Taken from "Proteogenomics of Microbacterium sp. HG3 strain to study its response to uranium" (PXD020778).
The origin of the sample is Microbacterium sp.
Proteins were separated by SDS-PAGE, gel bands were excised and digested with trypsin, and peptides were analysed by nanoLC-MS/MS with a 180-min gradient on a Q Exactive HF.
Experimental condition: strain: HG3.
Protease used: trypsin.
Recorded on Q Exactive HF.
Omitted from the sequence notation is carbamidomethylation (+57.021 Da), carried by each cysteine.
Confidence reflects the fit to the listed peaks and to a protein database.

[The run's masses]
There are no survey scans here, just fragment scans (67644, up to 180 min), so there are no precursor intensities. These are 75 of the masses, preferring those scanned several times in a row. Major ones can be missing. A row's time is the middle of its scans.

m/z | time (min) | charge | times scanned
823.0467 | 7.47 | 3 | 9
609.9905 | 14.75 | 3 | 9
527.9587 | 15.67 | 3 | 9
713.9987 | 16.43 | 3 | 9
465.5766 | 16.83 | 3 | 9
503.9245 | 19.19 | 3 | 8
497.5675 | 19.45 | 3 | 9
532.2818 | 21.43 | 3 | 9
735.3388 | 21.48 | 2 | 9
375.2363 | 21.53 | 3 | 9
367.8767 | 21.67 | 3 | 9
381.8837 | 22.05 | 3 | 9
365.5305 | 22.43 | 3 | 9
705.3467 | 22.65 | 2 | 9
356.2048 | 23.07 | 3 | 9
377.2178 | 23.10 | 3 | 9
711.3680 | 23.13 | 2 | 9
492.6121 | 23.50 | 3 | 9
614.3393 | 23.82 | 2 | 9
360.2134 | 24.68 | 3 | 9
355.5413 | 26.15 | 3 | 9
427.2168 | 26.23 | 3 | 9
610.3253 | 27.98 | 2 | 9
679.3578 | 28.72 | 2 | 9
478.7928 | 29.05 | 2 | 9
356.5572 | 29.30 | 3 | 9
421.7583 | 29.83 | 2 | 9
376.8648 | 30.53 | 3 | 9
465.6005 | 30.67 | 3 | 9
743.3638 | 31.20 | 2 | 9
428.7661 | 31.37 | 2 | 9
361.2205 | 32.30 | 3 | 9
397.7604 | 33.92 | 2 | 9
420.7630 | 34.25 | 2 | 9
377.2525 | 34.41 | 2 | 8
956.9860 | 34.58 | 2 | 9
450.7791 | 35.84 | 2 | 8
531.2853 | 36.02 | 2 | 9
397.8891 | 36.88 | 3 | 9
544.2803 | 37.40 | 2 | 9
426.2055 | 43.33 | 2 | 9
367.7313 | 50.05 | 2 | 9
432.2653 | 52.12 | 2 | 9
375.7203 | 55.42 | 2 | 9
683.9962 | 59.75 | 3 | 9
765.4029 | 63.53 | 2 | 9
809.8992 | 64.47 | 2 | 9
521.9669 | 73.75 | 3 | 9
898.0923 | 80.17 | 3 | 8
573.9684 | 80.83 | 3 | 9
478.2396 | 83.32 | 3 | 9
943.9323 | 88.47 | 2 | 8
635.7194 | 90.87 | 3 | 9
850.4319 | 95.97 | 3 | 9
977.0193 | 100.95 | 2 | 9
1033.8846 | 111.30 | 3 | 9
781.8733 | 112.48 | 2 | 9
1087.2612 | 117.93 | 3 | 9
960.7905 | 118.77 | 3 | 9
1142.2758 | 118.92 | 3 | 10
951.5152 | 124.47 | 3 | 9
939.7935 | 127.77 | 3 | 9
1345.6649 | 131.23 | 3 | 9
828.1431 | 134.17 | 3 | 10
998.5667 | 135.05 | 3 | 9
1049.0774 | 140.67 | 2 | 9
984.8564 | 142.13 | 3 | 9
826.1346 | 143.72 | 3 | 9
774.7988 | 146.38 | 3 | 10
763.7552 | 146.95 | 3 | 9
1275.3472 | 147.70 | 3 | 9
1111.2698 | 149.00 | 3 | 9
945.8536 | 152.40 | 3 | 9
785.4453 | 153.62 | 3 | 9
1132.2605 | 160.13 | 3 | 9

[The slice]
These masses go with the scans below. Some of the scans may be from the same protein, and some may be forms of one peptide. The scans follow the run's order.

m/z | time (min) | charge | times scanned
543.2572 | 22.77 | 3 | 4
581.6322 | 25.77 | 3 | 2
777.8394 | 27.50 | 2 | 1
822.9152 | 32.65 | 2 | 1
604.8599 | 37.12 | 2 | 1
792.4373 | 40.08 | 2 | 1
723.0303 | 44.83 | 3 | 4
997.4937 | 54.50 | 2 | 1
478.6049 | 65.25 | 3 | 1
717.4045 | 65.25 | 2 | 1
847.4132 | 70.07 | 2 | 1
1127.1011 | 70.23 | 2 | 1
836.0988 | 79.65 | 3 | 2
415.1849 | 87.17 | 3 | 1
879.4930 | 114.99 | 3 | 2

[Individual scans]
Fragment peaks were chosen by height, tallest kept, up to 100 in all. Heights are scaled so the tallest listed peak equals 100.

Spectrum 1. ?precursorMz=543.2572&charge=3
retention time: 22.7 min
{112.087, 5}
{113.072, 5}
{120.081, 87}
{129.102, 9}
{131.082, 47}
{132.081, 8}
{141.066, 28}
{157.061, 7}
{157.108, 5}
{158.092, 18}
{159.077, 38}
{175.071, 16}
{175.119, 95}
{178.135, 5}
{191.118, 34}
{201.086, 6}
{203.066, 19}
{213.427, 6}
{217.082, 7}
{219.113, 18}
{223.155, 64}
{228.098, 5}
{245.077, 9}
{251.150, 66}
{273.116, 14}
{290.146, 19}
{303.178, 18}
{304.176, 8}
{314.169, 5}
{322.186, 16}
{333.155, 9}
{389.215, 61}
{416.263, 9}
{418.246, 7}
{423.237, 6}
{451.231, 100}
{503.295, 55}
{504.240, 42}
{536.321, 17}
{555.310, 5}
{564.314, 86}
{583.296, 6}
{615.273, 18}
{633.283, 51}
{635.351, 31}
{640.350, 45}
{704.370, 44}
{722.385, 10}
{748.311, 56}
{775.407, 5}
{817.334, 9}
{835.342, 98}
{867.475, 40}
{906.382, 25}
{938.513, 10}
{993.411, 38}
Putative IDs:
- HIAEIASASDEDVDR (near certain)
Protein: Aldehyde dehydrogenase family protein (NMQ05_07535, A0ACD4BA85, Microbacterium maritypicum)
Peak assignments: b4 451.231 | y7 835.342 | y1 175.119 | b5 564.314 | b2 251.150 | a2 223.155 | y3 389.215 | y6 748.311 | y5 633.283 | internal AS-28 131.082 | b7-18 704.370 | y4 504.240 | y9 993.411 | internal AS 159.077 | b6 635.351 | internal AS-18 141.066 | y8 906.382 | y2 290.146 | internal SD 203.066 | y1-17 158.092 | y5-18 615.273 | a5 536.321 | internal SD-28 175.071 | b3 322.186 | y2-17 273.116 | b7 722.385 | y7-18 817.334 | internal DE 245.077 | b3-18 304.176 | internal DE-28 217.082 | a4 423.237 | internal AE 201.086 | b8-18 775.407 | Imm-R-17 112.087 | y1-18 157.108 | internal IAE 314.169
Likely also present: FAGGLHSIAGR [z=2] - b2 219.113 | y3 303.178 | b4 333.155 | y4 416.263 | y5 503.295 | b6 583.296 | y6 640.350 | y9 867.475 | y10 938.513

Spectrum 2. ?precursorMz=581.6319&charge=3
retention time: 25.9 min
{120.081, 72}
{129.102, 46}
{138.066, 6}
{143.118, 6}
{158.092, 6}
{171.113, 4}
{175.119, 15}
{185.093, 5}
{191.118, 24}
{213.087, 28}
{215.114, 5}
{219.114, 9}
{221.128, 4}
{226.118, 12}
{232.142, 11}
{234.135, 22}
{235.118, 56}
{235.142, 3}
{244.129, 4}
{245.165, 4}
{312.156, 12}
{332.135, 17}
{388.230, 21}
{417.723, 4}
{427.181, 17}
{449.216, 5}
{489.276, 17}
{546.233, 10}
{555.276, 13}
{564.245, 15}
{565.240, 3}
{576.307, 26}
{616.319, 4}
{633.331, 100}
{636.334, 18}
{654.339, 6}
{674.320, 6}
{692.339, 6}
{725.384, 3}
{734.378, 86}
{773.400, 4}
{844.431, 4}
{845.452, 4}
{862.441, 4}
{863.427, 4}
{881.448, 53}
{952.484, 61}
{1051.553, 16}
Putative IDs:
- HPDVDKVAFTGSTGVGR (near certain)
Protein: Aldehyde dehydrogenase family protein (NMQ05_07535, A0ACD4BA85, Microbacterium maritypicum)
Peak assignments: y7 633.331 | y8 734.378 | Imm-F 120.081 | y10 952.484 | b2 235.118 | y9 881.448 | internal PD 213.087 | y6 576.307 | internal AF-28 191.118 | y4 388.230 | internal PDVD 427.181 | y5 489.276 | b3-18 332.135 | y11 1051.553 | y1 175.119 | b5 564.245 | internal PDVDK 555.276 | internal PDV 312.156 | y2 232.142 | b5-18 546.233 | internal AF 219.114 | y1-17 158.092 | b6 692.339 | b6-18 674.320 | internal VA-28 143.118 | b4 449.216 | y2-17 215.114 | internal PD-28 185.093 | internal VA 171.113 | internal DK 244.129 | b8 862.441 | b8-18 844.431 | b7-18 773.400 | y9-18 863.427

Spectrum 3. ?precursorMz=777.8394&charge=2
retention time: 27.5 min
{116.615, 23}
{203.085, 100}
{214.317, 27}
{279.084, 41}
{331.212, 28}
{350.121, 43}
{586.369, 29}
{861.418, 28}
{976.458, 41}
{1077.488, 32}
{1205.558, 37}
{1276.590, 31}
Putative IDs:
- M(+15.99)MAQTDCDGVVVGR (toss-up)
- MM(+15.99)AQTDCDGVVVGR (toss-up)
Too few site-determining ions to place the modification firmly.
Protein: tRNA-dihydrouridine synthase (MLI01_09050, A0A4Y4B6H6, Microbacterium maritypicum)
Peak assignments for the leading candidate: internal MA 203.085 | b3 350.121 | b2 279.084 | y9 976.458 | y11 1205.558 | y10 1077.488 | y12 1276.590 | y6 586.369 | y8 861.418 | y3 331.212

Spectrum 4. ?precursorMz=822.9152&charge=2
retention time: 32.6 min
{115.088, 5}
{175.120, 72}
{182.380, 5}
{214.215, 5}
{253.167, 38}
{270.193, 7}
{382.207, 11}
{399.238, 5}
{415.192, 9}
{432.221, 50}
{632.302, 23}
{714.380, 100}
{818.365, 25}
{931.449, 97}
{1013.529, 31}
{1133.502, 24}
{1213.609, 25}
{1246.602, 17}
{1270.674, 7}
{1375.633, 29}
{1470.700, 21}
Putative IDs:
- IRELSDIGEAEGAER (near certain)
Protein: Aldehyde dehydrogenase family protein (NMQ05_07535, A0ACD4BA85, Microbacterium maritypicum)
Peak assignments: b6 714.380 | y9 931.449 | y1 175.120 | y4 432.221 | b2-17 253.167 | b9 1013.529 | y13 1375.633 | b11 1213.609 | y8 818.365 | y11 1133.502 | y6 632.302 | b14 1470.700 | y12 1246.602 | b3-17 382.207 | y4-17 415.192 | b2 270.193 | b3 399.238

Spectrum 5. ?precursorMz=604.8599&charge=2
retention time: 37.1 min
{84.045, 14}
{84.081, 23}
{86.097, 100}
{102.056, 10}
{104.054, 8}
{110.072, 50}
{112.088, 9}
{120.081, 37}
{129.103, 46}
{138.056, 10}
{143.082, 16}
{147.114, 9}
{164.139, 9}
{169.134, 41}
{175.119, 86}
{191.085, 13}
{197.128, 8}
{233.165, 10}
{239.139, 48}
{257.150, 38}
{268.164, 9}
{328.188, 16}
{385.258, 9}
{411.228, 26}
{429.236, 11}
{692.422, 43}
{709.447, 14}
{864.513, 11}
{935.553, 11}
Putative IDs:
- (+42.01)-TLATAPARPLR (near certain)
Protein: tRNA-dihydrouridine synthase (MLI01_09050, A0A4Y4B6H6, Microbacterium maritypicum)
Peak assignments: Imm-L/I 86.097 | y1 175.119 | b2-18 239.139 | y6-17 692.422 | b2 257.150 | b4-18 411.228 | b3 328.188 | y6 709.447 | b4 429.236 | y9-17 935.553 | y8-17 864.513 | y3 385.258 | Imm-R-17 112.088

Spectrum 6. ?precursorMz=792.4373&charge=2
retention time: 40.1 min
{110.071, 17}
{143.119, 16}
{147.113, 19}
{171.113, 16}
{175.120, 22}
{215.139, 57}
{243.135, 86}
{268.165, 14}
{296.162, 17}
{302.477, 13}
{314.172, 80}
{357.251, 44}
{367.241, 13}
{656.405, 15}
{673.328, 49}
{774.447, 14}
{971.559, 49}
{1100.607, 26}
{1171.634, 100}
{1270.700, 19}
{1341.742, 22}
Putative IDs:
- ELAVAESLDNGKPIK (near certain)
Protein: Aldehyde dehydrogenase family protein (NMQ05_07535, A0ACD4BA85, Microbacterium maritypicum)
Peak assignments: y11 1171.634 | b2 243.135 | b3 314.172 | a2 215.139 | y9 971.559 | y3 357.251 | y10 1100.607 | y13 1341.742 | y12 1270.700 | y1 147.113 | b3-18 296.162 | internal AV-28 143.119 | internal AV 171.113 | y6 656.405

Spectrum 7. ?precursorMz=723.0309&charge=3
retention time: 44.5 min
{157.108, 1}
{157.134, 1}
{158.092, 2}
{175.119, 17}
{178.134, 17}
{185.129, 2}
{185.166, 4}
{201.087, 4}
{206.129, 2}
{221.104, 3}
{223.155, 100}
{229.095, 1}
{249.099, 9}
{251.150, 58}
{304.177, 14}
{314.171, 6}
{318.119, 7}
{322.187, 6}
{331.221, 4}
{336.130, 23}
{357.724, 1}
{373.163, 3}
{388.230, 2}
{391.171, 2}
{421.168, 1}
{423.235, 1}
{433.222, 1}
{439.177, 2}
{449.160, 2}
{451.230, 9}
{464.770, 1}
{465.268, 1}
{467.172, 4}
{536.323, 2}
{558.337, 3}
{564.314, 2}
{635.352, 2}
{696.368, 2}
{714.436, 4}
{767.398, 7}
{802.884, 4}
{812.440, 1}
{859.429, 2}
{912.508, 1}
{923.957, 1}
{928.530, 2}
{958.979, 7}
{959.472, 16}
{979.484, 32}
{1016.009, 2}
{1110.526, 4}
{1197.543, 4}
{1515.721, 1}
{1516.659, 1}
Against scan 1, the neutral mass is about 539.32 Da heavier. Recurring here: scan 1's b2, b3, b4, b5, b6 and y1. Moved by the same mass: scan 1's y3 to 928.530 (y9 here).
Putative IDs:
- HIAEIASASDEDVDRAVAAAR (near certain)
Protein: Aldehyde dehydrogenase family protein (NMQ05_07535, A0ACD4BA85, Microbacterium maritypicum)
Peak assignments: a2 223.155 | b2 251.150 | y1 175.119 | b3-18 304.177 | b4 451.230 | y19^2+ 958.979 | internal IAE 314.171 | b3 322.187 | internal AE 201.087 | y7 714.436 | y6 558.337 | internal IA 185.129 | b5 564.314 | b6 635.352 | y4 388.230 | a5 536.323 | y9 928.530 | y1-17 158.092 | b4-18 433.222 | a4 423.235 | y7^2+ 357.724 | internal IA-28 157.134 | y9^2+ iso1 465.268 | y9^2+ 464.770 | y1-18 157.108 | y8-17 812.440

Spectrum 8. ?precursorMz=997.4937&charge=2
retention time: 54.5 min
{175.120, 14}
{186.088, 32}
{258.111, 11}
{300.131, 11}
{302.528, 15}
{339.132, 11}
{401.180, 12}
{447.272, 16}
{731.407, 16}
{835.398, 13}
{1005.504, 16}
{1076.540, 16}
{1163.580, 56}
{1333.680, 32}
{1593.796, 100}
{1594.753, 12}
Putative IDs:
- ANNTPYGLSAGIWSDKGSR (near certain)
Protein: Aldehyde dehydrogenase family protein (NMQ05_07535, A0ACD4BA85, Microbacterium maritypicum)
Peak assignments: y15 1593.796 | y11 1163.580 | b2 186.088 | y13 1333.680 | y10 1076.540 | y9 1005.504 | y4 447.272 | y1 175.120 | y7 835.398 | b4 401.180 | b3 300.131

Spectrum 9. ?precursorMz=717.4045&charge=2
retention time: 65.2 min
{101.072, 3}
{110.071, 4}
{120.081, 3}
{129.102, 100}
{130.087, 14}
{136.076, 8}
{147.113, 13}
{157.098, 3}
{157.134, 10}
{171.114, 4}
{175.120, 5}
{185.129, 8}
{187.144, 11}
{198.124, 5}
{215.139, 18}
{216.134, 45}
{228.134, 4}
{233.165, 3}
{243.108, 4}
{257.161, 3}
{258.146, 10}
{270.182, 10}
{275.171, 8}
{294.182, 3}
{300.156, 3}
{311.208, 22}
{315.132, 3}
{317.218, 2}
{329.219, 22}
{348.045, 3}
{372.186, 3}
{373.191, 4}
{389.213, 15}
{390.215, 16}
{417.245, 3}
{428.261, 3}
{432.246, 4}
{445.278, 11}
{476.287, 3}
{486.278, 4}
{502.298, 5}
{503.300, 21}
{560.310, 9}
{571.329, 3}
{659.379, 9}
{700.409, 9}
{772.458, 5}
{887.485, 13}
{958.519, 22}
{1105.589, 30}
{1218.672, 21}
Putative IDs:
- SKLFADIVDQAVK (near certain)
Protein: tRNA-dihydrouridine synthase (MLI01_09050, A0A4Y4B6H6, Microbacterium maritypicum)
Peak assignments: y1-18 129.102 | b2 216.134 | y10 1105.589 | b3 329.219 | y9 958.519 | b3-18 311.208 | y11 1218.672 | y1-17 130.087 | y1 147.113 | y8 887.485 | y4 445.278 | y6 659.379 | y5 560.310 | b2-18 198.124 | y7 772.458 | internal AV 171.114 | Imm-F 120.081 | b4 476.287 | internal DQA 315.132 | internal ADI 300.156 | Imm-Q 101.072 | y3 317.218

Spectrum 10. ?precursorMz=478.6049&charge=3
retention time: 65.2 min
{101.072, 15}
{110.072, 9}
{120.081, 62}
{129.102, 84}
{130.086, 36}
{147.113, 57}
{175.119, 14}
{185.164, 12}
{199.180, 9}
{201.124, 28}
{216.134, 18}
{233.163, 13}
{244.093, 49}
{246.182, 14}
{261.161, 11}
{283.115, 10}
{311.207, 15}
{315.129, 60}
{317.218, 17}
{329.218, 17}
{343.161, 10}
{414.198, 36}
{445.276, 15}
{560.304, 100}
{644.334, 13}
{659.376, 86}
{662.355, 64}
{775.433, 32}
Same neutral mass as scan 9, at another charge and at about the same time. Shared peaks include that scan's b2, b3, y1, y3, y4, y5 and y6.
Putative IDs:
- SKLFADIVDQAVK (near certain)
Protein: tRNA-dihydrouridine synthase (MLI01_09050, A0A4Y4B6H6, Microbacterium maritypicum)
Peak assignments: y5 560.304 | y6 659.376 | y1-18 129.102 | b6 662.355 | Imm-F 120.081 | internal DQA 315.129 | y1 147.113 | internal DQ 244.093 | internal VDQA 414.198 | y1-17 130.086 | b7 775.433 | b2 216.134 | b3 329.218 | y3 317.218 | Imm-Q 101.072 | y4 445.276 | b3-18 311.207 | y2 246.182 | b6-18 644.334 | internal LF-28 233.163 | internal LF 261.161 | internal VDQ 343.161

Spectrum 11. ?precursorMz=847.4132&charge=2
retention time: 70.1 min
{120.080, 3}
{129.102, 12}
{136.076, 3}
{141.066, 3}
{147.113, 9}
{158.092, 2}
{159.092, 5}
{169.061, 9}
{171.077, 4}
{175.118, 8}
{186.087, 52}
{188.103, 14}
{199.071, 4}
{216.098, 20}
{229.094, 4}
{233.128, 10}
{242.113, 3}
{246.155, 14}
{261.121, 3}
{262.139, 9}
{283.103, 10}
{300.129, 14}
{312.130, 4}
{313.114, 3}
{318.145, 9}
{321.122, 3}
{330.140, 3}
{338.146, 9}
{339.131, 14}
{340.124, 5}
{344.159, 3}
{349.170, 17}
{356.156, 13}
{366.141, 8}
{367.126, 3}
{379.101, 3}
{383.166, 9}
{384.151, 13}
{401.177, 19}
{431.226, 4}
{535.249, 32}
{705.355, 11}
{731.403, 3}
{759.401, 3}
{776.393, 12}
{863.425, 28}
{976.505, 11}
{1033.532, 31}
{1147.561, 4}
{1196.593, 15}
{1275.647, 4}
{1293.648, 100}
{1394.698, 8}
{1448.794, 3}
Compared with scan 8, this peptide measures about 300.16 Da lighter. Shared peaks include scan 8's b2, b3 and b4. Moved by the same mass: that scan's y4 to 147.113 (y1 here), y7 to 535.249 (y4 here), y9 to 705.355 (y6 here), y10 to 776.393 (y7 here), y11 to 863.425 (y8 here).
Putative IDs:
- ANNTPYGLSAGIWSDK (near certain)
Protein: Aldehyde dehydrogenase family protein (NMQ05_07535, A0ACD4BA85, Microbacterium maritypicum)
Peak assignments: y12 1293.648 | b2 186.087 | y4 535.249 | y10 1033.532 | y8 863.425 | internal NT 216.098 | b4 401.177 | y3 349.170 | y11 1196.593 | b3 300.129 | internal NT-28 188.103 | b4-17 384.151 | y7 776.393 | y1-18 129.102 | y6 705.355 | y9 976.505 | b3-17 283.103 | internal PY-28 233.128 | b2-17 169.061 | y1 147.113 | b4-18 383.166 | internal PYG 318.145 | y2 262.139 | y13 1394.698 | Imm-W 159.092 | y12-18 1275.647 | internal NN 229.094 | internal PYGL 431.226 | internal NNT-18 312.130 | internal NNT 330.140 | Imm-Y 136.076 | internal PY 261.121 | a2 158.092

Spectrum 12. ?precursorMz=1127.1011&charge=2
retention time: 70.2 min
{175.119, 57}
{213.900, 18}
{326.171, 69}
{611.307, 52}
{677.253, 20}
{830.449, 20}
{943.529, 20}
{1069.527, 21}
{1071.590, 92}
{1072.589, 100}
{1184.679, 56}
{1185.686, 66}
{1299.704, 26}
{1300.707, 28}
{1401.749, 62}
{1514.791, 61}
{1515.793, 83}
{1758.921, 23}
Putative IDs:
- LGDPLDKNTDIGAINSAAQLAR (very likely)
Protein: Aldehyde dehydrogenase family protein (NMQ05_07535, A0ACD4BA85, Microbacterium maritypicum)
Peak assignments: y11 iso1 1072.589 | y11 1071.590 | y15 iso1 1515.793 | internal DPL 326.171 | y12 iso1 1185.686 | y15 1514.791 | y1 175.119 | y12 1184.679 | b6 611.307 | y13 iso1 1300.707 | y13 1299.704 | b10 1069.527 | y8 830.449 | y9 943.529

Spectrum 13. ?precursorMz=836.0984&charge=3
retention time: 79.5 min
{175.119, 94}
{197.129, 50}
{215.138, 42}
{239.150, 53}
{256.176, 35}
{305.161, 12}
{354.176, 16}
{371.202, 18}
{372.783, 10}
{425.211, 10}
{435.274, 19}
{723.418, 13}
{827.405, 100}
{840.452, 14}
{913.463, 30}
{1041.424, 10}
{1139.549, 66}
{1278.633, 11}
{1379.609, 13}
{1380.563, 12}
Putative IDs:
- VRDAAAGADVALTRPEWYELFR (very likely)
Peak assignments: b9 827.405 | y1 175.119 | y8 1139.549 | b2-17 239.150 | internal LT-18 197.129 | internal LT 215.138 | b2 256.176 | y6 913.463 | y3 435.274 | b3 371.202 | b3-17 354.176 | y13^2+ 840.452 | y2-17 305.161 | y9-17 1278.633 | b4-17 425.211

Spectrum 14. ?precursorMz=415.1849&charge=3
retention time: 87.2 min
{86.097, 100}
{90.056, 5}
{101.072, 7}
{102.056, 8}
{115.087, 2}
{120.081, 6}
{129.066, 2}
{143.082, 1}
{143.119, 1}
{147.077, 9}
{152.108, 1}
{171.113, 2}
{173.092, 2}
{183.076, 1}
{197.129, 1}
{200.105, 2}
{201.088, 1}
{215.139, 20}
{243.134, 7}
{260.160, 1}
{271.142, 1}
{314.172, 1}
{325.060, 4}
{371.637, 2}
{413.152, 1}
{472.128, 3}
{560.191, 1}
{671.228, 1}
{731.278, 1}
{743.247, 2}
Putative IDs: none found

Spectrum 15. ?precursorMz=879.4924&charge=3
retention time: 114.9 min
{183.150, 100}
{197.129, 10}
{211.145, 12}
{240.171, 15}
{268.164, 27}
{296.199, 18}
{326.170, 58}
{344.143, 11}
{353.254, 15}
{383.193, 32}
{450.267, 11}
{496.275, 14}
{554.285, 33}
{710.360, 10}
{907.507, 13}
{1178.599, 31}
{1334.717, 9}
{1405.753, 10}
Putative IDs:
- IGPIDLDVPVVLAPMAGITNTAFRR (toss-up)
Protein: tRNA-dihydrouridine synthase (MLI01_09050, A0A4Y4B6H6, Microbacterium maritypicum), if the peptide is right
Peak assignments: internal PID 326.170 | internal PIDLD 554.285 | internal GPID 383.193 | b3 268.164 | internal VPV 296.199 | a3 240.171 | b5 496.275 | y17^2+ 907.507 | internal DLD 344.143 | y13 1405.753 | y12 1334.717

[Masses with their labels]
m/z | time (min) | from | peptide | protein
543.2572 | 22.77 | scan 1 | HIAEIASASDEDVDR | Aldehyde dehydrogenase family protein (A0ACD4BA85)
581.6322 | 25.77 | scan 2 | HPDVDKVAFTGSTGVGR | Aldehyde dehydrogenase family protein (A0ACD4BA85)
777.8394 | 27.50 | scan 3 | M(+15.99)MAQTDCDGVVVGR (site uncertain) | tRNA-dihydrouridine synthase (A0A4Y4B6H6)
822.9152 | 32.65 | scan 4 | IRELSDIGEAEGAER | Aldehyde dehydrogenase family protein (A0ACD4BA85)
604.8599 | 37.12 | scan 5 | (+42.01)-TLATAPARPLR | tRNA-dihydrouridine synthase (A0A4Y4B6H6)
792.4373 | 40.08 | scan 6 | ELAVAESLDNGKPIK | Aldehyde dehydrogenase family protein (A0ACD4BA85)
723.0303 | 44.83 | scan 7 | HIAEIASASDEDVDRAVAAAR | Aldehyde dehydrogenase family protein (A0ACD4BA85)
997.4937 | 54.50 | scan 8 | ANNTPYGLSAGIWSDKGSR | Aldehyde dehydrogenase family protein (A0ACD4BA85)
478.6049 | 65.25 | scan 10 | SKLFADIVDQAVK | tRNA-dihydrouridine synthase (A0A4Y4B6H6)
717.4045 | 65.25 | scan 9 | SKLFADIVDQAVK | tRNA-dihydrouridine synthase (A0A4Y4B6H6)
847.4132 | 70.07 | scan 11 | ANNTPYGLSAGIWSDK | Aldehyde dehydrogenase family protein (A0ACD4BA85)
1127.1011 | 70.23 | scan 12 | LGDPLDKNTDIGAINSAAQLAR | Aldehyde dehydrogenase family protein (A0ACD4BA85)
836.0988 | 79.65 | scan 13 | VRDAAAGADVALTRPEWYELFR | -
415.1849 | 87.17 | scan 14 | no label | -
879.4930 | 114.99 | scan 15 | IGPIDLDVPVVLAPMAGITNTAFRR (uncertain) | tRNA-dihydrouridine synthase (A0A4Y4B6H6), if the peptide is right

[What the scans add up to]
- Scans 1, 2, 4, 6, 7, 8, 11 and 12: 8 peptides of Aldehyde dehydrogenase family protein (NMQ05_07535, A0ACD4BA85, Microbacterium maritypicum). These scans cover residues 48-68, 100-114, 225-241, 320-356 and 409-427 of its 480 residues.
- Scans 3, 5, 9 and 10: 3 peptides of tRNA-dihydrouridine synthase (MLI01_09050, A0A4Y4B6H6, Microbacterium maritypicum). These scans cover residues 2-12, 129-141 and 225-238 of its 384 residues. Scan 15 may belong here too.